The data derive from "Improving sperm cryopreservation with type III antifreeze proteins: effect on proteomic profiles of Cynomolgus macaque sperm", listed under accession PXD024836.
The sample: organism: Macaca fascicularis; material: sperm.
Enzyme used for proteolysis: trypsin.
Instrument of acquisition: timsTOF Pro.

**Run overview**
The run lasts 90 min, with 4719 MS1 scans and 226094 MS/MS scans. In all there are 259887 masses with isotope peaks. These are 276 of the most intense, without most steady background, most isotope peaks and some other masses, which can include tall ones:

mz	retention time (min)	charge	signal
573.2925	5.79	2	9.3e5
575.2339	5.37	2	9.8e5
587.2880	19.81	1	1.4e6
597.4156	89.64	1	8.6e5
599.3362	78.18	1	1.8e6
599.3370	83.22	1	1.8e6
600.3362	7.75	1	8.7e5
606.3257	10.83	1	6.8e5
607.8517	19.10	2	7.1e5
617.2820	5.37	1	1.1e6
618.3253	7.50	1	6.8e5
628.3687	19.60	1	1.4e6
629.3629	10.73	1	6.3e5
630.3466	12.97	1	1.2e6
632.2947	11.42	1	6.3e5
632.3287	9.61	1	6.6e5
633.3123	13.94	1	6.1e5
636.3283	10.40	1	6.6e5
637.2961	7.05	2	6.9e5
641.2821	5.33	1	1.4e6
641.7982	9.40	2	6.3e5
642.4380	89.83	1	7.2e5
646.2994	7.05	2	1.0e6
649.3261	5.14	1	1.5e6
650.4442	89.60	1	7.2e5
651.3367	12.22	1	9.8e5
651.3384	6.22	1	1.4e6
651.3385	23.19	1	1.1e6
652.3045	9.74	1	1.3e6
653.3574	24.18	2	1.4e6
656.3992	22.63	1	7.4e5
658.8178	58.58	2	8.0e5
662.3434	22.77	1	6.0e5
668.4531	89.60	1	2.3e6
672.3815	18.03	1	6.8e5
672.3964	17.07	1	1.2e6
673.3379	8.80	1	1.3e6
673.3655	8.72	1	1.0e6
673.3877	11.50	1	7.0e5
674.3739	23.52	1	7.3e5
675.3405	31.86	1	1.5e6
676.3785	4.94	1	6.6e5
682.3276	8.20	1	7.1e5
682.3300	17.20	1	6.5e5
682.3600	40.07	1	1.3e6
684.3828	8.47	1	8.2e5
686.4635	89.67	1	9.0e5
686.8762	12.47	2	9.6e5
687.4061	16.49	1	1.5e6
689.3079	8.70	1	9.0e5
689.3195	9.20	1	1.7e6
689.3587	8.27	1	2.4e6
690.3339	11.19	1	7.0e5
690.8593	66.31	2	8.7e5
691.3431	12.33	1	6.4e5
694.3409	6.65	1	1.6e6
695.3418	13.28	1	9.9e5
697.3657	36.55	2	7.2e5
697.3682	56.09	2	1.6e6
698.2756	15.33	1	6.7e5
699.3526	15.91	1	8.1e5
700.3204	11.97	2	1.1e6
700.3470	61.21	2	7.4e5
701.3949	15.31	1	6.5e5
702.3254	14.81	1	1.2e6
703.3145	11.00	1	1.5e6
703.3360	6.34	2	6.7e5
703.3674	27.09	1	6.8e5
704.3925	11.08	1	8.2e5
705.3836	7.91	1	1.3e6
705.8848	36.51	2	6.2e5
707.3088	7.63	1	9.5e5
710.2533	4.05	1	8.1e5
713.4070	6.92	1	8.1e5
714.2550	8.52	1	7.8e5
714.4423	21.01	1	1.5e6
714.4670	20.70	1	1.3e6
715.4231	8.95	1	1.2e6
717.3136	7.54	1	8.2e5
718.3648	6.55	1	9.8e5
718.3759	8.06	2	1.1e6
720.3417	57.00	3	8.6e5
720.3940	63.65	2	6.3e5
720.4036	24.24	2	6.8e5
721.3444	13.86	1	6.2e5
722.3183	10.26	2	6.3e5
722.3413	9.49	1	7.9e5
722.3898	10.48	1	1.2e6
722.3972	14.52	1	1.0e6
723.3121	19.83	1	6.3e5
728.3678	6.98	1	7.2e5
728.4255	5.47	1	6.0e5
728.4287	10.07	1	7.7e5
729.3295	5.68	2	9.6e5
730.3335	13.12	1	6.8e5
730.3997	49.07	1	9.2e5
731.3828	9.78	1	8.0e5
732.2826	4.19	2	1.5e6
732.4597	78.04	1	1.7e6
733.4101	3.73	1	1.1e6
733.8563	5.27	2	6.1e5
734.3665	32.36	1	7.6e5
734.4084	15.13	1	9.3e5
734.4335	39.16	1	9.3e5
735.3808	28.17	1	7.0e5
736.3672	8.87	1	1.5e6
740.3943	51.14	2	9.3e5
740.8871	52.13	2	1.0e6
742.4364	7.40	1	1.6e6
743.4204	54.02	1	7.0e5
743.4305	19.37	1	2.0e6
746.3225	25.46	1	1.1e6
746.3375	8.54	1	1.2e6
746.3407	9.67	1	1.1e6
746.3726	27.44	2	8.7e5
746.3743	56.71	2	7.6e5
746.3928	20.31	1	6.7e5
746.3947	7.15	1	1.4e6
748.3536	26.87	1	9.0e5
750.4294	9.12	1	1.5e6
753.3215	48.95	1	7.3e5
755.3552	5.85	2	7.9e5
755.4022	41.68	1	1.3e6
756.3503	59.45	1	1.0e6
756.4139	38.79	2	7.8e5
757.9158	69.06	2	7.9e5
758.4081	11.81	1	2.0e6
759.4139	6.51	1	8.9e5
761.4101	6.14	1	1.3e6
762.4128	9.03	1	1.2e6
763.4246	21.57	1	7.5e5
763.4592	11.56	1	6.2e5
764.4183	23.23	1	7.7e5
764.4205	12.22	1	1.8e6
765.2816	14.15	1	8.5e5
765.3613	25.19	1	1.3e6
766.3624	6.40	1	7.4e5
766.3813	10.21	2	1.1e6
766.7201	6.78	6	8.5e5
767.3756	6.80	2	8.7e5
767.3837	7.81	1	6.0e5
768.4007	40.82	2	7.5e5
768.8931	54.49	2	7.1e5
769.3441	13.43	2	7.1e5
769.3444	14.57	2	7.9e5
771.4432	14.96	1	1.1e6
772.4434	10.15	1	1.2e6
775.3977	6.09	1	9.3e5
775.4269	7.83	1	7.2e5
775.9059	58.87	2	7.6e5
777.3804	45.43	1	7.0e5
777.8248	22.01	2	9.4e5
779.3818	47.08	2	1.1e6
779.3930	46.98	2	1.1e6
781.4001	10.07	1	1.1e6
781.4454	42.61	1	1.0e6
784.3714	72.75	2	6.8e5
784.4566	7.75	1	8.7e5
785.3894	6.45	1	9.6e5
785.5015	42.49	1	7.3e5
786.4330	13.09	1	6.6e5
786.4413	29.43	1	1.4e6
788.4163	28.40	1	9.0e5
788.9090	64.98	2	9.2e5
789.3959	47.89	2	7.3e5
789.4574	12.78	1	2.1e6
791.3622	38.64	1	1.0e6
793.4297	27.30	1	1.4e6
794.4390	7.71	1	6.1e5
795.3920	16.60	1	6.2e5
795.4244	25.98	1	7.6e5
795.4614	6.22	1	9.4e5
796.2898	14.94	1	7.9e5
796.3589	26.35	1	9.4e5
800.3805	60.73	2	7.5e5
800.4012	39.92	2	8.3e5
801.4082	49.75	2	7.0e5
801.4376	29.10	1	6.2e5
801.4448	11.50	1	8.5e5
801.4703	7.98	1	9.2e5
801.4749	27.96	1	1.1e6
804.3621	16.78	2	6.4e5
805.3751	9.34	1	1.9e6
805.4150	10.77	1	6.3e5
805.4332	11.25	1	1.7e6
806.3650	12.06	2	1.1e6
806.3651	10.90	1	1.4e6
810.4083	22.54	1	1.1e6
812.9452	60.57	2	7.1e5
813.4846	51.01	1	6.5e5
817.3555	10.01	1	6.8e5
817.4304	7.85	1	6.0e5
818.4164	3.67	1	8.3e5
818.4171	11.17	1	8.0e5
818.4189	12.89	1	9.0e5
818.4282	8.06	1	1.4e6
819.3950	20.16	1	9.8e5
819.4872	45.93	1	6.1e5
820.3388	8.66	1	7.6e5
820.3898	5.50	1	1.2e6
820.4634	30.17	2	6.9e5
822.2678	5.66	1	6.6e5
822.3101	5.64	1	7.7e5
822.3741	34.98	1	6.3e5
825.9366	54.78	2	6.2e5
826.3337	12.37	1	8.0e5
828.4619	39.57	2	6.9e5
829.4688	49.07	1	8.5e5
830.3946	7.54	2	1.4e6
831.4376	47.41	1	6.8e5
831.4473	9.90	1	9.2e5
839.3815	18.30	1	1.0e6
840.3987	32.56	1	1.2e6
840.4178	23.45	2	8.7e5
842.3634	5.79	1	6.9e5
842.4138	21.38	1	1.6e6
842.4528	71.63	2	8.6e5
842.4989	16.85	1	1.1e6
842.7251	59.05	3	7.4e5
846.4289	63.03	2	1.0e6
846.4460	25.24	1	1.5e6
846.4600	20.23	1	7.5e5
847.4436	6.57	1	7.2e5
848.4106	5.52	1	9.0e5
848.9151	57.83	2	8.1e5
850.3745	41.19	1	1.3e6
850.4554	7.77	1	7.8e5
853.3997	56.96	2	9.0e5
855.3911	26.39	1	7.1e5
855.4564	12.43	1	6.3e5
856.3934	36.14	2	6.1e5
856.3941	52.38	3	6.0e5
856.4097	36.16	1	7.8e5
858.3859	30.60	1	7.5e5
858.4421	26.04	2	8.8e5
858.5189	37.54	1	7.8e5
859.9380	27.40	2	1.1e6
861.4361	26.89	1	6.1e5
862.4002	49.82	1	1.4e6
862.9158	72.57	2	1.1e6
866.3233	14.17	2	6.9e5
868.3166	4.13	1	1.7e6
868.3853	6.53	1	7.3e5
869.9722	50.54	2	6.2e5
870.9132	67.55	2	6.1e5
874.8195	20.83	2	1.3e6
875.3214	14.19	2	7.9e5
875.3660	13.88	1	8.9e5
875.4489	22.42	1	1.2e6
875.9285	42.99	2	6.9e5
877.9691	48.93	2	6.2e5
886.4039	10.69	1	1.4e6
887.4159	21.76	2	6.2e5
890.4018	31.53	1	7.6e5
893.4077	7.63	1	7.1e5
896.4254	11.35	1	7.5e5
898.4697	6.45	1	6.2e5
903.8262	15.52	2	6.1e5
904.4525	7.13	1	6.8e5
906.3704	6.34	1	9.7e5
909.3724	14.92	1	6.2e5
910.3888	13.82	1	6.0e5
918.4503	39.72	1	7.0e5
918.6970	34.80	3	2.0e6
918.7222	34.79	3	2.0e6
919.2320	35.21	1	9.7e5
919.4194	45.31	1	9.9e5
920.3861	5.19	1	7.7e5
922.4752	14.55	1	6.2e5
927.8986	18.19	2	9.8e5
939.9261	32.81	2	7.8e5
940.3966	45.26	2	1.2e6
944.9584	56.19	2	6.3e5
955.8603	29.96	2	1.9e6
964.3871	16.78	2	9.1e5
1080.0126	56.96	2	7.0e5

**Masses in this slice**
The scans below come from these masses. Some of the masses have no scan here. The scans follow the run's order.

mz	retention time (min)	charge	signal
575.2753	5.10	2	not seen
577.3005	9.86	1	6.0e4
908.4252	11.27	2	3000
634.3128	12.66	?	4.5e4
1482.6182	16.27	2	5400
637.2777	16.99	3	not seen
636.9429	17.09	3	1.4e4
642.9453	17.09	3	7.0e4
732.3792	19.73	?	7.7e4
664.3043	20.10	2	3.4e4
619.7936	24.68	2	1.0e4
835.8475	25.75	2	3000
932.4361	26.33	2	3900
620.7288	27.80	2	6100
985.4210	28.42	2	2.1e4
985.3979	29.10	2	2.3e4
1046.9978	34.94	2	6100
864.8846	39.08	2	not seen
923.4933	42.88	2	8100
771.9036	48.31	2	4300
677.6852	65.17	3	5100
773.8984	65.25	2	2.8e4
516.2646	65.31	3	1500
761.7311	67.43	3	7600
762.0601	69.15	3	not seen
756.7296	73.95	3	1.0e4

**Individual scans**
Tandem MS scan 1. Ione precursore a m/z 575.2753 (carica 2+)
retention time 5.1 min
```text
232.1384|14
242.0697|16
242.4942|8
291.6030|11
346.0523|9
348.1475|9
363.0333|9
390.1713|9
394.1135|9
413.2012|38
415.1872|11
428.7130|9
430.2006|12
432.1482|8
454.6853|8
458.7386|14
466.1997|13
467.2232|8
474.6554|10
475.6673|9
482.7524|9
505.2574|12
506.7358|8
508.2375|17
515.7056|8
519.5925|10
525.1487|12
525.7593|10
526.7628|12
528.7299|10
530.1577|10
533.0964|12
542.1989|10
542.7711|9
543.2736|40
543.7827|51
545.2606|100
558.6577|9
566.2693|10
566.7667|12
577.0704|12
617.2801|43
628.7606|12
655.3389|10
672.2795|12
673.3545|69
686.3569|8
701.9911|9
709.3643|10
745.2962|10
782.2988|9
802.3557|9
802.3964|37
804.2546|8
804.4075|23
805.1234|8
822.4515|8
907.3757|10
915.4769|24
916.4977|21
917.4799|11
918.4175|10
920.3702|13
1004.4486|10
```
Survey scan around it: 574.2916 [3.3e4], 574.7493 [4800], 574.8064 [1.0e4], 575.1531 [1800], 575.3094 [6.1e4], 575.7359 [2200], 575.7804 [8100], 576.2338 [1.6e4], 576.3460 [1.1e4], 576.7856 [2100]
Rank 1: SM[+15.9949]LEKPTDGR
Match probability: 99%
Annotated peaks: y2 (232.1384); y5 (545.2606); y6 (673.3545); y7 (802.3964); y8 (915.4769); b8 (918.4175); y4-H2O (430.2006); y6-H2O (655.3389); b4-CH4SO (413.2012); p-CH4SO^2 (543.2736); p-H2O^2 (566.2693); p-NH3^2 (566.7667)

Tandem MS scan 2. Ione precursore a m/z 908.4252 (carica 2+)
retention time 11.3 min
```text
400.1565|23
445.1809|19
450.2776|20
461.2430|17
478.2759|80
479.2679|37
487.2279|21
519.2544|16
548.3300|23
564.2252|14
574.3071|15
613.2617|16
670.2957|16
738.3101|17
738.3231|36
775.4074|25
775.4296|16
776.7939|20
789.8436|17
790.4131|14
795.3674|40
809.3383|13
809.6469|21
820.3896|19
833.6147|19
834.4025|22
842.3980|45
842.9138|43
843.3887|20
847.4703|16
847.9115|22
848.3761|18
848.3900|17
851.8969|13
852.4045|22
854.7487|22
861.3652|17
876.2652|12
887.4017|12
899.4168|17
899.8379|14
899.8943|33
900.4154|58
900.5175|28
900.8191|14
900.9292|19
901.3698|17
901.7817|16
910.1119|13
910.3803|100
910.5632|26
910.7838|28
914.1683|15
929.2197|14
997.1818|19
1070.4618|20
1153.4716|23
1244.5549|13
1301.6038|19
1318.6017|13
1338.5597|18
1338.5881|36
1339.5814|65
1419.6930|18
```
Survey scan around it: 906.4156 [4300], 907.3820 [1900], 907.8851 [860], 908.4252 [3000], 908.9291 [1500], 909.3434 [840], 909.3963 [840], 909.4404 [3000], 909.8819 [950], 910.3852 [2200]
Rank 1: NIIHPAQAQETDVEHN
Match probability: 90%
Annotated peaks: y5 (613.2617); y12 (1338.5881); y13^2 (738.3231); b4 (478.2759); b15^2 (842.3980); y10-NH3 (1153.4716); y15-NH3^2 (842.9138); b4-NH3 (461.2430); b12-NH3 (1301.6038); a4 (450.2776); p-H2O^2 (899.4168)

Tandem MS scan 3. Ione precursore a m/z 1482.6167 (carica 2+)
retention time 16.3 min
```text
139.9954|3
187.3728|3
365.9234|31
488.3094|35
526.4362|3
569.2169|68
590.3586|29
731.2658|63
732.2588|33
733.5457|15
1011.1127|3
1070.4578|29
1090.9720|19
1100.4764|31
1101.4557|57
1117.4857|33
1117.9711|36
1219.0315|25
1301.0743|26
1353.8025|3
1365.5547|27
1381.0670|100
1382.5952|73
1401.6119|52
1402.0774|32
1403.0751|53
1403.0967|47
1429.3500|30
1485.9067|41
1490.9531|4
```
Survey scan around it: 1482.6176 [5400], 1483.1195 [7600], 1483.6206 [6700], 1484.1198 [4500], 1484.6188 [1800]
Rank 1: unidentified

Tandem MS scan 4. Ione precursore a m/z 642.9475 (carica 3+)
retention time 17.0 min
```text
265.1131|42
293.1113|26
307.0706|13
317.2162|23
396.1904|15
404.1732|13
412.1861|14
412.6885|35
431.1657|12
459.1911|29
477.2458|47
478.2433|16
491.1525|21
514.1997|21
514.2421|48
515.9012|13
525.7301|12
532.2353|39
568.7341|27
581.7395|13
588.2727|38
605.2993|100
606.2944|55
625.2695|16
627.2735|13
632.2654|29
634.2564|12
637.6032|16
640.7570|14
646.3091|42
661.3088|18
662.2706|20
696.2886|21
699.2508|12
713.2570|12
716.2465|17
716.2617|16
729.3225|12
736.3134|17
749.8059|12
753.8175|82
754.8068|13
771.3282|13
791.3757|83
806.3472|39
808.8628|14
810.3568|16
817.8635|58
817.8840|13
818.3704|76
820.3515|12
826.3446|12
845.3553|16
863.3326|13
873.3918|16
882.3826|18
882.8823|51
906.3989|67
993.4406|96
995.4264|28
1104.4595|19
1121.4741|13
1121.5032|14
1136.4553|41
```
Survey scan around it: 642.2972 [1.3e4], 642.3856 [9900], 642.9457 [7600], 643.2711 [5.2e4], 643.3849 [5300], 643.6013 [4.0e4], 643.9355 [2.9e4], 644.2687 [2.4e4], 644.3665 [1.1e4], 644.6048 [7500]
Rank 1: YEKPQC[+57.0215]QSDWQC[+57.0215]LGK
Match probability: 99%
Annotated peaks: y3 (317.2162); y4 (477.2458); y5 (605.2993); y6 (791.3757); y6^2 (396.1904); y7 (906.3989); y8 (993.4406); y9 (1121.5032); y12^2 (753.8175); y13^2 (817.8840); y14^2 (882.3826); b2 (293.1113); b5 (646.3091); b6 (806.3472); b9 (1136.4553); b9^2 (568.7341); y5-NH3 (588.2727); y9-NH3 (1104.4595); y10-H2O^2 (632.2654); y11-H2O^2 (696.2886); y13-H2O^2 (808.8628); y14-H2O^2 (873.3918); b3-NH3 (404.1732); b7-NH3^2 (459.1911); a2 (265.1131); internal C[+57.0215]QSD (491.1525); internal PQC[+57.0215]Q (514.1997); internal KPQC[+57.0215] (514.2421); internal PQC[+57.0215]QSD (716.2617)

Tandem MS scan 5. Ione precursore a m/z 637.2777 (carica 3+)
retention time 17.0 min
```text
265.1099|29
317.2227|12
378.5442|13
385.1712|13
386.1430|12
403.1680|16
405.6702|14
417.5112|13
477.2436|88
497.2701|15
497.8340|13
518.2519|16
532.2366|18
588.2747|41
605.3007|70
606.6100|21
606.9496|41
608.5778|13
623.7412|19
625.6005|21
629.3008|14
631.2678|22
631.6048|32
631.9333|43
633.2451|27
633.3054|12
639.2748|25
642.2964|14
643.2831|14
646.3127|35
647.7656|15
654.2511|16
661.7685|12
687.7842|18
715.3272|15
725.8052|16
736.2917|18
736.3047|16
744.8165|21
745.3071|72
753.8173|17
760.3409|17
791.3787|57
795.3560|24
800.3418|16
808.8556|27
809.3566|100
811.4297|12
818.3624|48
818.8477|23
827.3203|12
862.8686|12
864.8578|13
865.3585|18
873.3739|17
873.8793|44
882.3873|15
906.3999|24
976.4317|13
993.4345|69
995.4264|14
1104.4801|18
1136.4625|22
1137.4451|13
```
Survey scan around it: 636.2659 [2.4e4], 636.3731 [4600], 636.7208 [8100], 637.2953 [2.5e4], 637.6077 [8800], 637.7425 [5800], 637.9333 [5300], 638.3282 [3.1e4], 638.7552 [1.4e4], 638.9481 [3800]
Rank 1: unknown

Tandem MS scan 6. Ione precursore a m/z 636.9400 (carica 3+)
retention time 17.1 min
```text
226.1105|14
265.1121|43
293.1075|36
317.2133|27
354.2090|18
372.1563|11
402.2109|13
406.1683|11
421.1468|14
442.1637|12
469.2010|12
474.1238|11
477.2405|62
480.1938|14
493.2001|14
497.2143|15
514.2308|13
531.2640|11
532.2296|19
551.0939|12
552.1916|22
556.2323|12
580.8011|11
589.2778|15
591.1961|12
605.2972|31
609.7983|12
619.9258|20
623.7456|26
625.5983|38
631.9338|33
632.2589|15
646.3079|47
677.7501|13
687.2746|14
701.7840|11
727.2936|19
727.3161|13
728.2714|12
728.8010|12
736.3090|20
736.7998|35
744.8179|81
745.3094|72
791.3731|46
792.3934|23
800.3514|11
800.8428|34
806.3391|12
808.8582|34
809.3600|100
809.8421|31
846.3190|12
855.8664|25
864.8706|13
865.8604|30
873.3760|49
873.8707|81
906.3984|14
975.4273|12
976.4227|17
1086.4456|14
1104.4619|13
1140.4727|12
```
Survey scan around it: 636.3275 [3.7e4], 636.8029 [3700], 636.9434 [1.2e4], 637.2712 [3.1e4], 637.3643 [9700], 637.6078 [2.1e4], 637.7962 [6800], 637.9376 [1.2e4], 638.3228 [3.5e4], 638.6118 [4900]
Against scan 4, this peptide measures about 18.02 Da lighter. Recurring here: scan 4's b2, b5, b6, y3, y4, y5, y6 and y7. Shifted by that mass, divided by the ion's charge: that scan's y8 to 975.4273, y13^2 to 808.8582, y14^2 to 873.3760.
Rank 1: YEKPQC[+57.0215]QS[-18.0106]DWQC[+57.0215]LGK
Match probability: 85%
Annotated peaks: y3 (317.2133); y4 (477.2405); y5 (605.2972); y6 (791.3731); y7 (906.3984); y8 (975.4273); y10^2 (632.2589); y13^2 (808.8582); y14^2 (873.3760); b2 (293.1075); b5 (646.3079); b6 (806.3391); y9-NH3 (1086.4456); y10-NH3^2 (623.7456); y11-H2O^2 (687.2746); y13-NH3^2 (800.3514); y14-NH3^2 (864.8706); b8-H2O^2 (493.2001); a2 (265.1121); internal KPQ (354.2090); y14^2 isotope (873.8707)

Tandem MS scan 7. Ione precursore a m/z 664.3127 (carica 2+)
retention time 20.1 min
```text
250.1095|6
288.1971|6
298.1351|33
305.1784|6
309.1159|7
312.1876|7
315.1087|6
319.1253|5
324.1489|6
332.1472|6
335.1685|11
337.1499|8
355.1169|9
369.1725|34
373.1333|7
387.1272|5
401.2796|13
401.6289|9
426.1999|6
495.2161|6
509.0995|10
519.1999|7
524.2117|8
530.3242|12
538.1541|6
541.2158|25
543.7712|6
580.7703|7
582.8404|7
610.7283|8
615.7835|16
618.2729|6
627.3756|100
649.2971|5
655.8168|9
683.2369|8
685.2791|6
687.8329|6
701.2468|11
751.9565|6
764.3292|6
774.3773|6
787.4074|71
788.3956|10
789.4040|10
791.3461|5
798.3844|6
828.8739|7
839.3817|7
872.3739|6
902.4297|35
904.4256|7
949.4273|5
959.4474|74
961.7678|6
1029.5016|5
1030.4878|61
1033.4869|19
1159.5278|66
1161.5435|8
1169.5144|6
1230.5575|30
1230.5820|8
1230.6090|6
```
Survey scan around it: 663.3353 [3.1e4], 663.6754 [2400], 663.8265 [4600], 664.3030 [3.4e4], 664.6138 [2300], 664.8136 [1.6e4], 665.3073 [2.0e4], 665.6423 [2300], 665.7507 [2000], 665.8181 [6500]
Rank 1: PAEAGDC[+57.0215]PEILR
Match probability: 99%
Annotated peaks: y2 (288.1971); y3 (401.2796); y4 (530.3242); y5 (627.3756); y6 (787.4074); y7 (902.4297); y8 (959.4474); y9 (1030.4878); y10 (1159.5278); y11 (1230.5820); y11^2 (615.7835); b3 (298.1351); b4 (369.1725); b5 (426.1999); b6 (541.2158); b7 (701.2468); b7-H2O (683.2369); internal EAGD (373.1333); internal C[+57.0215]PE (387.1272)

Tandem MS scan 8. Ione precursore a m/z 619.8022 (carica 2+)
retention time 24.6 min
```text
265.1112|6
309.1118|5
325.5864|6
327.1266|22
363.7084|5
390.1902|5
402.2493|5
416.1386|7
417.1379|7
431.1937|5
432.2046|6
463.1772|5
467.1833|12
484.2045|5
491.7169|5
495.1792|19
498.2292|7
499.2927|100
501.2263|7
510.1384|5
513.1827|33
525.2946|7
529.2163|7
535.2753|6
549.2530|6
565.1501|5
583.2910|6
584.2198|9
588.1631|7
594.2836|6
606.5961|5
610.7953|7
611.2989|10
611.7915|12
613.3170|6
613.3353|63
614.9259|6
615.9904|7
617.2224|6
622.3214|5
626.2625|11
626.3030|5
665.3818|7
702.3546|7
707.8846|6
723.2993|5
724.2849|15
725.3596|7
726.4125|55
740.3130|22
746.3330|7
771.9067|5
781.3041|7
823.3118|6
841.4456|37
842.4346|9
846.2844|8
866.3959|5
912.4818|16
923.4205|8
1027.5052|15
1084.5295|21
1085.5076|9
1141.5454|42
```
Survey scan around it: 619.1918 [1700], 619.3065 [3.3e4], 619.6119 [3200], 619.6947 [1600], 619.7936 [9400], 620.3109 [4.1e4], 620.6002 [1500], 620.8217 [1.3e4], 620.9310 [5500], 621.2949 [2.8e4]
Rank 1: PGGDADLNPGIGR
Match probability: 99%
Annotated peaks: y5 (499.2927); y6 (613.3353); y7 (726.4125); y7^2 (363.7084); y8 (841.4456); y9 (912.4818); y10 (1027.5052); y11 (1084.5295); y12 (1141.5454); b4 (327.1266); b6 (513.1827); b8 (740.3130); b4-H2O (309.1118); b6-H2O (495.1792); p-H2O^2 (610.7953); p-H2O^2 isotope (611.2989)

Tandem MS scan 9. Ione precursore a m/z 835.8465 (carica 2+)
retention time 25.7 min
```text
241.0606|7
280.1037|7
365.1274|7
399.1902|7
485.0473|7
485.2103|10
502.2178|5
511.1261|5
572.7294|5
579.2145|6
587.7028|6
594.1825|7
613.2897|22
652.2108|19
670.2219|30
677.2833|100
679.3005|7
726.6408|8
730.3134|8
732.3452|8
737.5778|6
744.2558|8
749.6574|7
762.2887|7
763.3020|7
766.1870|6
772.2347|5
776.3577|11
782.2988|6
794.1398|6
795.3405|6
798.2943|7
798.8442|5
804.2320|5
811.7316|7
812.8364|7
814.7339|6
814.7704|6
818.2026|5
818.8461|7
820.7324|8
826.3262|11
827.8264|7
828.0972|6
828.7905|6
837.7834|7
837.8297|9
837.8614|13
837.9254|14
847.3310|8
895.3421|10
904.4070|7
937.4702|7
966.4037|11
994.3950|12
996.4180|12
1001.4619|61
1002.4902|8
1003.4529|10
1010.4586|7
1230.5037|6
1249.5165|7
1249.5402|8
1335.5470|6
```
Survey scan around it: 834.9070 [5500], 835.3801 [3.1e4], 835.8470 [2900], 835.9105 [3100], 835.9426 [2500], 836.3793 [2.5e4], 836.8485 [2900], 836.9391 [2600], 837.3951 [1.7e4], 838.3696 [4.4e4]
Rank 1: FGMSSC[+57.0215]PQVPM[+15.9949]EER
Match probability: 90%
Annotated peaks: y5 (677.2833); y6 (776.3577); y7 (904.4070); y8 (1001.4619); y11 (1335.5470); b6 (670.2219); b8 (895.3421); b9 (994.3950); y5-CH4SO (613.2897); y9-NH3^2 (572.7294); y10-H2O (1230.5037); b6-H2O (652.2108); a9 (966.4037); internal C[+57.0215]PQV (485.2103)

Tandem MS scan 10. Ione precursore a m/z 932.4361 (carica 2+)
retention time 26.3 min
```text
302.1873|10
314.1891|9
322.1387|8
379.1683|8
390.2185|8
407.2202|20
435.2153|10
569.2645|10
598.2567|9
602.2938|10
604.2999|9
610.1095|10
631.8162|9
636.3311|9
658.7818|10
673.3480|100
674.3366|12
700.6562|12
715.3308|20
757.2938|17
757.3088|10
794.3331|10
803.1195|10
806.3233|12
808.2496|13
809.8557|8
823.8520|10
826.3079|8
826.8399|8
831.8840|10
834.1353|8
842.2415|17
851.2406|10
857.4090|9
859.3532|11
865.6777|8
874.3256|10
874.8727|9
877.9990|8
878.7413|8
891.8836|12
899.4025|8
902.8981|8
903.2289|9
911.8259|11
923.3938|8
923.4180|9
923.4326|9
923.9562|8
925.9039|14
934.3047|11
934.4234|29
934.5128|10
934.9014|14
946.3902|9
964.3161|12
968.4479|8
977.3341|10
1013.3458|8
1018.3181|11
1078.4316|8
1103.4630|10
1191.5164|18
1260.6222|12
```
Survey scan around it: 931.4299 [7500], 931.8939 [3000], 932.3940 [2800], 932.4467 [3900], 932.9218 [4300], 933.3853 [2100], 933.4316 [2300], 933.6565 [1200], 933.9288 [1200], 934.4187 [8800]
Rank 1: YGTLPQTWEDPGEKDK
Match probability: 35%
Annotated peaks: y6 (673.3480); y12^2 (715.3308); b3 (322.1387); b4 (435.2153); b10 (1191.5164); y8-H2O (899.4025); p-H2O^2 (923.4326); internal PQTWED (757.3088)

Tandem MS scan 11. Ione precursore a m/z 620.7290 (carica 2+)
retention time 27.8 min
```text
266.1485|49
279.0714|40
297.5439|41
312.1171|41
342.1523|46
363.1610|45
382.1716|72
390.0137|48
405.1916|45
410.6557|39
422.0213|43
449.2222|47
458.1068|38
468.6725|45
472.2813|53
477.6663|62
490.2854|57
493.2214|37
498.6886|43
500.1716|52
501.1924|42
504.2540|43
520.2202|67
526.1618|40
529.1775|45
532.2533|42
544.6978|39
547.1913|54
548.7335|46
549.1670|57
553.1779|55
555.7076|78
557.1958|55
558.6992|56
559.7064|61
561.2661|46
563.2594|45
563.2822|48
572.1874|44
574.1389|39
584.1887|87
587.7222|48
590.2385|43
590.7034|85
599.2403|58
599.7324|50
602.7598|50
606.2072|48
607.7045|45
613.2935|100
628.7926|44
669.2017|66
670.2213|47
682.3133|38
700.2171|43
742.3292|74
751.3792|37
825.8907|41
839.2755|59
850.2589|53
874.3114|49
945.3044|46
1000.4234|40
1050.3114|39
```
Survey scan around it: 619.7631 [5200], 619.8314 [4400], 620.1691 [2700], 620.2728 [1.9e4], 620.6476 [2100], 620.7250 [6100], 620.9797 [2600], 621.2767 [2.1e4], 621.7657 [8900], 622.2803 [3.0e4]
Rank 1: none found

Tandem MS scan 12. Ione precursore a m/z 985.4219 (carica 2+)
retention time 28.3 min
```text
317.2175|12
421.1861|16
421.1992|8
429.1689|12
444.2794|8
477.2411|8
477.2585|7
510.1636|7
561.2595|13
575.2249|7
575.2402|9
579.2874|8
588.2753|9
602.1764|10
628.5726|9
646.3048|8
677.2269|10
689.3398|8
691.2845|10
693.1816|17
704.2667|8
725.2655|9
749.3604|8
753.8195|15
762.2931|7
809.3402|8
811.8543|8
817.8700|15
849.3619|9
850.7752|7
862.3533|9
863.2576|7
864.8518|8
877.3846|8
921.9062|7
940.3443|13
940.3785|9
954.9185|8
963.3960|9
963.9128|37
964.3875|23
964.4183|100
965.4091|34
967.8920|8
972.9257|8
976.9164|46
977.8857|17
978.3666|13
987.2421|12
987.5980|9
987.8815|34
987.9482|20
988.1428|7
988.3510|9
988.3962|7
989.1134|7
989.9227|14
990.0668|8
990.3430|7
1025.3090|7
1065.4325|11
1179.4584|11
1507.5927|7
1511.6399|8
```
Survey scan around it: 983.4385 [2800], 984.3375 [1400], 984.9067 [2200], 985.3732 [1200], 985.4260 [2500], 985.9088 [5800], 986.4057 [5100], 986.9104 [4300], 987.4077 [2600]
Relative to scan 4, this peptide measures about 43.01 Da heavier. Recurring here: that scan's y3, y4, y12^2 and y13^2. Shifted by that mass: that scan's b6 to 849.3619, b9 to 1179.4584.
Rank 1: [+43.0058]-YEKPQC[+57.0215]QSDWQC[+57.0215]LGK
Match probability: 65%
Annotated peaks: y3 (317.2175); y4 (477.2411); y12^2 (753.8195); y13^2 (817.8700); b4 (561.2595); b6 (849.3619); b9 (1179.4584); y5-NH3 (588.2753); y13-NH3^2 (809.3402); p-NH3^2 (976.9164)

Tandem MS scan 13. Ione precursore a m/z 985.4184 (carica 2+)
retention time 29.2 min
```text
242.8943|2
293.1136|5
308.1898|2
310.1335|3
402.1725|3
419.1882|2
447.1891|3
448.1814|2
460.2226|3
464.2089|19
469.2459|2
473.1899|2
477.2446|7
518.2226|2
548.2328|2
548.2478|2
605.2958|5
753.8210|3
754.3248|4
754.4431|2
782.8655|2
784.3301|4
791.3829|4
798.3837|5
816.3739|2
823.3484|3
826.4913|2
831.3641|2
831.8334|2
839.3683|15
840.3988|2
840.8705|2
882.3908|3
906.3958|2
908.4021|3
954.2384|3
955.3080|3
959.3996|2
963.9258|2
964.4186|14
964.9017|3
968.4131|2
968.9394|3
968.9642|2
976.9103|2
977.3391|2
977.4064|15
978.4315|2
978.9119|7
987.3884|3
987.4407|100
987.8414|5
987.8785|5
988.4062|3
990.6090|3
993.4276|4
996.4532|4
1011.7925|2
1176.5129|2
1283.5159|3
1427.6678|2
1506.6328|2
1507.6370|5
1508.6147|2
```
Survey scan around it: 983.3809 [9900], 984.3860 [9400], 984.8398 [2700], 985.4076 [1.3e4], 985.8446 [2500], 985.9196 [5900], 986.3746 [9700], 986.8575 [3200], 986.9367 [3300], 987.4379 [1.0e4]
Against scan 4, this peptide measures about 43.00 Da heavier. The peaks in common include that scan's b2, y4, y5, y6, y7, y8 and y12^2. Shifted by that mass, divided by the ion's charge: that scan's y13^2 to 839.3683.
Rank 1: YEK[+43.0058]PQC[+57.0215]QSDWQC[+57.0215]LGK
Match probability: 90%
Annotated peaks: y4 (477.2446); y5 (605.2958); y6 (791.3829); y7 (906.3958); y8 (993.4276); y12 (1506.6328); y12^2 (753.8210); y13^2 (839.3683); b2 (293.1136); b3 (464.2089); b7 (977.4064); y4-NH3 (460.2226); b3-NH3 (447.1891); b7-H2O (959.3996); p-NH3^2 (976.9103); y12^2 isotope (754.3248)

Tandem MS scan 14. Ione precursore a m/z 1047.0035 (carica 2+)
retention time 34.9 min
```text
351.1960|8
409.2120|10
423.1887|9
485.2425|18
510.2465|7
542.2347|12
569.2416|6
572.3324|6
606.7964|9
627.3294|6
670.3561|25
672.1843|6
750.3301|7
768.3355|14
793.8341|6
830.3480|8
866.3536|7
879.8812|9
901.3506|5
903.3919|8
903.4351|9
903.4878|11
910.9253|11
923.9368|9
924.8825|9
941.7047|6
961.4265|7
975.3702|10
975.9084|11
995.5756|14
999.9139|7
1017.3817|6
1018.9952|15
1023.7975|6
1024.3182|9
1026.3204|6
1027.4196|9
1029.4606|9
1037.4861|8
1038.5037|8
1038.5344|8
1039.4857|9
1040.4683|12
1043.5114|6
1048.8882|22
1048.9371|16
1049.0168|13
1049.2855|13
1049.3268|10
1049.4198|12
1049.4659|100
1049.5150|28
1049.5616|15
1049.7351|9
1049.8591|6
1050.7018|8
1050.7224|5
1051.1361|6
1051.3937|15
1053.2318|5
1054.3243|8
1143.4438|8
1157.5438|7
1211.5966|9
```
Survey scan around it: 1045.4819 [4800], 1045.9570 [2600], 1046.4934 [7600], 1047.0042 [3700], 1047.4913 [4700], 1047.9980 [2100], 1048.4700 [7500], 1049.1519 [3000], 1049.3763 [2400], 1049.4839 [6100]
Rank 1: FTVHGKPTVEDLEEFSEK selected as M+1
Match probability: 70%
Annotated peaks: y4 (510.2465); y6 (768.3355); b4 (485.2425); b6 (670.3561); b11 (1211.5966); p-H2O^2 (1037.4861)

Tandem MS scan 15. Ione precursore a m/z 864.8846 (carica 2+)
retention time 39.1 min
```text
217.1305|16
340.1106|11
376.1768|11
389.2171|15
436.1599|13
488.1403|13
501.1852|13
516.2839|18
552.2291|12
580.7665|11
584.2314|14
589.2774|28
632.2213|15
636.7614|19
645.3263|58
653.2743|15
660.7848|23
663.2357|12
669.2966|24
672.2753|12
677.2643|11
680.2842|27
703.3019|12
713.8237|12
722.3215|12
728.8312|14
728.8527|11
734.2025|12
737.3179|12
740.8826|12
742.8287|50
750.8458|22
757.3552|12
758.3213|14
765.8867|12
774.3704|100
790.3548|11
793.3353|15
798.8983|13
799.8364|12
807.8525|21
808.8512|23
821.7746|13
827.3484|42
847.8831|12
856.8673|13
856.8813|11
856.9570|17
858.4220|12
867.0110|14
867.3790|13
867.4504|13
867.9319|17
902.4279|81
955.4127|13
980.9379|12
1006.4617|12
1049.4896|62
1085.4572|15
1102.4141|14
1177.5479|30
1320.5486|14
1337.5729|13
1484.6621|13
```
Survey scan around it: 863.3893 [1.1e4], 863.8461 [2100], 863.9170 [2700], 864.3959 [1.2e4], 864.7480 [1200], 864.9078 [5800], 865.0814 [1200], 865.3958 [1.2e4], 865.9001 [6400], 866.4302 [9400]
Rank 1: LMFC[+57.0215]QFQEEQNVR
Match probability: 99%
Annotated peaks: y4 (516.2839); y5 (645.3263); y6 (774.3704); y7 (902.4279); y8 (1049.4896); y9 (1177.5479); y9^2 (589.2774); y10 (1337.5729); y10^2 (669.2966); y11 (1484.6621); y11^2 (742.8287); b4 (552.2291); b5 (680.2842); b6 (827.3484); b7 (955.4127); y6-NH3 (757.3552); y9-NH3^2 (580.7665); y10-NH3 (1320.5486); y10-NH3^2 (660.7848); y12-NH3^2 (799.8364); internal FC[+57.0215]Q (436.1599)

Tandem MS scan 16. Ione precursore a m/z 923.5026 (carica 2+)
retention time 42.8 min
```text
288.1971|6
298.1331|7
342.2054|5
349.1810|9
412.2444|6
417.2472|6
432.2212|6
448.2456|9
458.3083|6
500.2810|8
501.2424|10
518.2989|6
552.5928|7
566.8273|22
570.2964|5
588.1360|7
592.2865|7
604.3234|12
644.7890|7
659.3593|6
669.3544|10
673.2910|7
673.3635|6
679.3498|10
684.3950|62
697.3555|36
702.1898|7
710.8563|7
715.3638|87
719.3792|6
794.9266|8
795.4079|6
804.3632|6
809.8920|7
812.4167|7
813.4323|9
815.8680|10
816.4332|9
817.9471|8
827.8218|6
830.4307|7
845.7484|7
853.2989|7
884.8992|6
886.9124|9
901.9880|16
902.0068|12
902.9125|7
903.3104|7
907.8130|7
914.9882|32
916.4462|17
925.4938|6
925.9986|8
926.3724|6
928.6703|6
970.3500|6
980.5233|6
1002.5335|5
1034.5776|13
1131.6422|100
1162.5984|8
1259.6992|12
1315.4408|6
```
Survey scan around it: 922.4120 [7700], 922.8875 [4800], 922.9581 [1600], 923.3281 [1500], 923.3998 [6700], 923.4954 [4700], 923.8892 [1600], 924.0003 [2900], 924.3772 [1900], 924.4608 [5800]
Rank 1: TLGK[+43.0058]GSQPPGPVPEGLIR
Match probability: 25%
Not ruled out: [+43.0058]-TLGKGSQPPGPVPEGLIR (confidence 10%)
The peaks do not settle the modification site.
Annotated peaks for the first candidate: y2 (288.1971); y4 (458.3083); y6 (684.3950); y10 (1034.5776); y11 (1131.6422); y16^2 (816.4332); b5 (500.2810); b7 (715.3638); b8 (812.4167); b12 (1162.5984); b13 (1259.6992); b6-NH3 (570.2964); b7-H2O (697.3555); b8-NH3 (795.4079); p-NH3^2 (914.9882); internal PPGP (349.1810)

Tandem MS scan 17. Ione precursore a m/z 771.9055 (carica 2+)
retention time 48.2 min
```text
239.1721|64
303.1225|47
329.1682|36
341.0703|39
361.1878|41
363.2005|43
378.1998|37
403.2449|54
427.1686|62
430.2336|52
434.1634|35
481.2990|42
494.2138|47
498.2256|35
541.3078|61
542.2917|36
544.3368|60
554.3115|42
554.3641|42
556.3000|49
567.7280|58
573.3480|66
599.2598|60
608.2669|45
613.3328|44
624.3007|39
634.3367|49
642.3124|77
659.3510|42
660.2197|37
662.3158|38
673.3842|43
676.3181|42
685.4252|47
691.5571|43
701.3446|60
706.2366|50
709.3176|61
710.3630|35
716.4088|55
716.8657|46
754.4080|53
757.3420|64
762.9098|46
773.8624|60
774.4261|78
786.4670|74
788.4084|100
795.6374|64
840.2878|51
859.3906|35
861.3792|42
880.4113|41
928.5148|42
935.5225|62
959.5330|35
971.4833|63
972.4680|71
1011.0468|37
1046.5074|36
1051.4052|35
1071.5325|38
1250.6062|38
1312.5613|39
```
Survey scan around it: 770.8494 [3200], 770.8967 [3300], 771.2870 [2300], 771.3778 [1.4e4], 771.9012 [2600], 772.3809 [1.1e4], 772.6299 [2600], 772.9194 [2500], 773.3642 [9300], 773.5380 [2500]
Rank 1: LYT[-18.0106]LVLTDPDAPSR
Match probability: 25%
Annotated peaks: y4 (430.2336); y6 (642.3124); y7 (757.3420); y9 (971.4833); b6 (685.4252); b7 (786.4670); y6-H2O (624.3007); p-H2O^2 (762.9098)

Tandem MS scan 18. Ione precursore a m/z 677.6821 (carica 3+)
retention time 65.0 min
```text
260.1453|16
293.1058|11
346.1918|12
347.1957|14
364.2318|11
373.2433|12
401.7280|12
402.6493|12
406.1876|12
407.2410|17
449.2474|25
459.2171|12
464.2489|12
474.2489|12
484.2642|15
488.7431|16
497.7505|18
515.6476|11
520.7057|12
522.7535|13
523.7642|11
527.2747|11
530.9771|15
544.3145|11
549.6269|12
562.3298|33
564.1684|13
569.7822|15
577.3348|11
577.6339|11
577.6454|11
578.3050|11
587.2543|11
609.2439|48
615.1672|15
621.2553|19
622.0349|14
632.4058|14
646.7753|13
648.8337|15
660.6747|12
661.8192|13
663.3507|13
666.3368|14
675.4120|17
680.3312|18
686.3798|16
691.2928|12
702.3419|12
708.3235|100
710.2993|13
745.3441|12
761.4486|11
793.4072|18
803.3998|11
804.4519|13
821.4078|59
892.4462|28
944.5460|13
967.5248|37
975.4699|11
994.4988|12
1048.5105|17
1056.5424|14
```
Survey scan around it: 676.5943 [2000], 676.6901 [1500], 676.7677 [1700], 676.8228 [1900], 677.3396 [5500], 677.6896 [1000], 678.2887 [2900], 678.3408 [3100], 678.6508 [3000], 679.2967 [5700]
Rank 1: no confident match

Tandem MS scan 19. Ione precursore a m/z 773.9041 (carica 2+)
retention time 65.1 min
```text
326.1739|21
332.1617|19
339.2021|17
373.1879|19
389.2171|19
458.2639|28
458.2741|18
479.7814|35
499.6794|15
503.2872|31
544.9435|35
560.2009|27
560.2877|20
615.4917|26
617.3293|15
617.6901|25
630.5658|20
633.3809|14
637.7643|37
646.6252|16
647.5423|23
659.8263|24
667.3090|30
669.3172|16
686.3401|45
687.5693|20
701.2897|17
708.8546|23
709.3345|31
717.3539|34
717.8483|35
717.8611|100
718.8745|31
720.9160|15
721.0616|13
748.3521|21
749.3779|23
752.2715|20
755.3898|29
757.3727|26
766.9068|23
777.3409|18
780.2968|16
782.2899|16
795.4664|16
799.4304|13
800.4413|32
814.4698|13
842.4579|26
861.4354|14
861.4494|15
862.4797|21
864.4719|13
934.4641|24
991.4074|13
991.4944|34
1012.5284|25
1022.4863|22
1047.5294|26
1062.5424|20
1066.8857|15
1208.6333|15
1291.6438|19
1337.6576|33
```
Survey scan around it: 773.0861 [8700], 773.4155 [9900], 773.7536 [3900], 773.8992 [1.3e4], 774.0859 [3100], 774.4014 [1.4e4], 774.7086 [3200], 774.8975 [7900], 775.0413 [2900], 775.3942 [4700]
Rank 1: LPQFAEIMNQISR
Match probability: 90%
Annotated peaks: y4 (503.2872); y5 (617.3293); y7 (861.4494); y12^2 (717.3539); b3 (339.2021); b6 (686.3401); b7 (799.4304); y11-H2O^2 (659.8263); b6-NH3 (669.3172)

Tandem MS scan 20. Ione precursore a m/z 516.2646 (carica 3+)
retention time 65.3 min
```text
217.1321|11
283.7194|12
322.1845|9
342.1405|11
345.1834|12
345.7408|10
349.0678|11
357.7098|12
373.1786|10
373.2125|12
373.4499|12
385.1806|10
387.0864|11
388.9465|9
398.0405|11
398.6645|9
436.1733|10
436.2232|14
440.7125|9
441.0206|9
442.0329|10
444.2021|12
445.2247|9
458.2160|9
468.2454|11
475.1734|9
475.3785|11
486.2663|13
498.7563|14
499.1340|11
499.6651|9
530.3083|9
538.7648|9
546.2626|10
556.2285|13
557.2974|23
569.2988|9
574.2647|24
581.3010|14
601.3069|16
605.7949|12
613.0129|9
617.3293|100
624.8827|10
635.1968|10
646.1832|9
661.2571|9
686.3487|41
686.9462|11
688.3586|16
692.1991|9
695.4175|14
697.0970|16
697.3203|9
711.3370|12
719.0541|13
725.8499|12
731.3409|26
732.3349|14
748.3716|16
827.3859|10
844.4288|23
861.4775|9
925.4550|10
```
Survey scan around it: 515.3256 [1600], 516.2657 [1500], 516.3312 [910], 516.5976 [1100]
Rank 1: LPQFAEIMNQISR
Match probability: 90%
Annotated peaks: y5 (617.3293); y6 (748.3716); b4 (486.2663); b5 (557.2974); b6 (686.3487); y6-NH3 (731.3409); y7-NH3 (844.4288)

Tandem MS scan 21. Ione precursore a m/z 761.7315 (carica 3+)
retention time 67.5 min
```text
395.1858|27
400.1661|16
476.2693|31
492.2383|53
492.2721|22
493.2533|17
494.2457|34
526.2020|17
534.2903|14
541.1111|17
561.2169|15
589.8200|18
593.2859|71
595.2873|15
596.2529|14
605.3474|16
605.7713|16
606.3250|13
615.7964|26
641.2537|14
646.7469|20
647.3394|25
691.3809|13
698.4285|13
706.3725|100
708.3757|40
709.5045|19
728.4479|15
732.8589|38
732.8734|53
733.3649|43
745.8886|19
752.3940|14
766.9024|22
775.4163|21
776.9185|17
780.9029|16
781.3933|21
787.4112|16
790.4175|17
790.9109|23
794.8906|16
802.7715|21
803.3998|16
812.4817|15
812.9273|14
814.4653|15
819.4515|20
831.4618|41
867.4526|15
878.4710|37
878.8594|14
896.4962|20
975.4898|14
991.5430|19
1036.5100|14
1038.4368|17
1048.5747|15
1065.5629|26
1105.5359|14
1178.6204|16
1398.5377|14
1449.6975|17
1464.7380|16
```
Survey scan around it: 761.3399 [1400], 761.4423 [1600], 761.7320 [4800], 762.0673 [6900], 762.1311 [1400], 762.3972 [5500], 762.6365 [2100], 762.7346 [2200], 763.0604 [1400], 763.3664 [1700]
Rank 1: GIALHPELFSIDNGLLTPTM[+15.9949]K
Match probability: 90%
Annotated peaks: y3 (395.1858); y4 (492.2383); y5 (593.2859); y6 (706.3725); y7 (819.4515); y10 (1105.5359); b8 (831.4618); b10 (1065.5629); b11^2 (589.8200); b12^2 (647.3394); b14 (1464.7380); b14^2 (732.8734); b17^2 (896.4962); y8-CH4SO (812.4817); b15-NH3^2 (780.9029)

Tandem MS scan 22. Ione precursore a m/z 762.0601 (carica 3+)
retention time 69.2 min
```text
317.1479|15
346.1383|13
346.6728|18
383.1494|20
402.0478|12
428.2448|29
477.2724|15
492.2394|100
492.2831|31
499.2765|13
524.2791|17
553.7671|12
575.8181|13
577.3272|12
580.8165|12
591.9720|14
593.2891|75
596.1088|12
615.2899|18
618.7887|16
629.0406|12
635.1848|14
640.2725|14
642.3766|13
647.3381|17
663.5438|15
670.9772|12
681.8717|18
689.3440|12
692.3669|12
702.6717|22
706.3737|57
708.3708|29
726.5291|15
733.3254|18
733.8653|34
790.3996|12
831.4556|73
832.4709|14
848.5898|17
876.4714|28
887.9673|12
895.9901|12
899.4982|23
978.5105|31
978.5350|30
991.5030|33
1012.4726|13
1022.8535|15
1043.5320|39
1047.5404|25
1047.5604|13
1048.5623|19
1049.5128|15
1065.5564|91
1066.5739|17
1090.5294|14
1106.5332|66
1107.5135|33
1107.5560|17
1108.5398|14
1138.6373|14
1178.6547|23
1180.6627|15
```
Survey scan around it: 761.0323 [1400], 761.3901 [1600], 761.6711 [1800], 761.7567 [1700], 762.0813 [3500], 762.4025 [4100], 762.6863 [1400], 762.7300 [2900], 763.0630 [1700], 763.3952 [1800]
Against scan 21, this peptide measures about 0.99 Da heavier. Shared peaks include scan 21's b8, b10, b12^2, y4, y5 and y6. Shifted by that mass: scan 21's y10 to 1106.5332.
Rank 1: GIALHPELFSIDN[+0.9840]GLLTPTM[+15.9949]K
Match probability: 90%
Annotated peaks: y4 (492.2394); y5 (593.2891); y6 (706.3737); y8 (876.4714); y9 (991.5030); y10 (1106.5332); y10^2 (553.7671); b5 (492.2831); b8 (831.4556); b9 (978.5350); b10 (1065.5564); b11 (1178.6547); b12^2 (647.3381); y4-CH4SO (428.2448); y6-CH4SO (642.3766); y6-NH3 (689.3440); b10-H2O (1047.5604); b10-H2O^2 (524.2791); b11-H2O^2 (580.8165); b17-H2O^2 (887.9673); internal PTM[+15.9949] (346.1383)

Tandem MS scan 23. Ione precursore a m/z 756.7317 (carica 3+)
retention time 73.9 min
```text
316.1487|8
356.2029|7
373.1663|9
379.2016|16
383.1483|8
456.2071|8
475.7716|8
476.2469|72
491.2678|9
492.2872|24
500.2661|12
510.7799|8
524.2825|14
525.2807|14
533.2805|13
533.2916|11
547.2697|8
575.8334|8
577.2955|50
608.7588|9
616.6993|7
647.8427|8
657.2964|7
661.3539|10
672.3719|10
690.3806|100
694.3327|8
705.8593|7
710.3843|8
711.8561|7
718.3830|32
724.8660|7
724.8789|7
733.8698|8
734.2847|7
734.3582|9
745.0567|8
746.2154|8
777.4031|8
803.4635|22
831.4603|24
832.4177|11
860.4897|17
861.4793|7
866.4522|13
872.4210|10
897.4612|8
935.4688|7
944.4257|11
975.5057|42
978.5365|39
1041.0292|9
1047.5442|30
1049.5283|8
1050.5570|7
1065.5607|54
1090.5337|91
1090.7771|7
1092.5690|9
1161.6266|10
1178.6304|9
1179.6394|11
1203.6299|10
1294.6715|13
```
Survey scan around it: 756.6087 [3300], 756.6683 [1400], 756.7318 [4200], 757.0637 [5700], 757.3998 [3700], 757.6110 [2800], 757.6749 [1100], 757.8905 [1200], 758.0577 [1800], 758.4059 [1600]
Relative to scan 22, the neutral mass is about 15.99 Da lighter. Shared peaks include scan 22's b5, b8, b9, b10 and b11. Shifted by that mass: scan 22's y4 to 476.2469, y5 to 577.2955, y6 to 690.3806, y8 to 860.4897, y9 to 975.5057.
Rank 1: GIALHPELFSIDN[+0.9840]GLLTPTMK
Match probability: 99%
Annotated peaks: y3 (379.2016); y4 (476.2469); y5 (577.2955); y6 (690.3806); y7 (803.4635); y8 (860.4897); y9 (975.5057); y10 (1090.5337); y11 (1203.6299); y19^2 (1049.5283); b5 (492.2872); b7 (718.3830); b8 (831.4603); b9 (978.5365); b10 (1065.5607); b10^2 (533.2916); b11 (1178.6304); y6-H2O (672.3719); y19-NH3^2 (1041.0292); b10-H2O (1047.5442); b10-H2O^2 (524.2825); b14-NH3^2 (724.8660); internal SID (316.1487); b11 isotope (1179.6394)

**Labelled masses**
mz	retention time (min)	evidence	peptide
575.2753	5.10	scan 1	SM[+15.9949]LEKPTDGR
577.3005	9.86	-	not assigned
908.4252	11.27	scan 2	NIIHPAQAQETDVEHN
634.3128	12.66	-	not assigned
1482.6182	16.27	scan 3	not assigned
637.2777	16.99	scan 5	not assigned
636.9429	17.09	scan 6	YEKPQC[+57.0215]QS[-18.0106]DWQC[+57.0215]LGK
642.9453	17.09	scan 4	YEKPQC[+57.0215]QSDWQC[+57.0215]LGK
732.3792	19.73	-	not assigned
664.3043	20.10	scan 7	PAEAGDC[+57.0215]PEILR
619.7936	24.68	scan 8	PGGDADLNPGIGR
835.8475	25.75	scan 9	FGMSSC[+57.0215]PQVPM[+15.9949]EER
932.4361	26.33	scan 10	YGTLPQTWEDPGEKDK (only a guess)
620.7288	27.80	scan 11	not assigned
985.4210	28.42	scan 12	[+43.0058]-YEKPQC[+57.0215]QSDWQC[+57.0215]LGK (uncertain)
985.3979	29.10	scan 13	YEK[+43.0058]PQC[+57.0215]QSDWQC[+57.0215]LGK
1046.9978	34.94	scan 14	FTVHGKPTVEDLEEFSEK selected as M+1 (uncertain)
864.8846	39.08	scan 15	LMFC[+57.0215]QFQEEQNVR
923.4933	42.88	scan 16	TLGK[+43.0058]GSQPPGPVPEGLIR (only a guess)
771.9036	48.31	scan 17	LYT[-18.0106]LVLTDPDAPSR (only a guess)
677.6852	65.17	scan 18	not assigned
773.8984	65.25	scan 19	LPQFAEIMNQISR
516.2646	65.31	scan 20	LPQFAEIMNQISR
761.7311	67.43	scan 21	GIALHPELFSIDNGLLTPTM[+15.9949]K
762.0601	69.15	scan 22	GIALHPELFSIDN[+0.9840]GLLTPTM[+15.9949]K
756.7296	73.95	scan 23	GIALHPELFSIDN[+0.9840]GLLTPTMK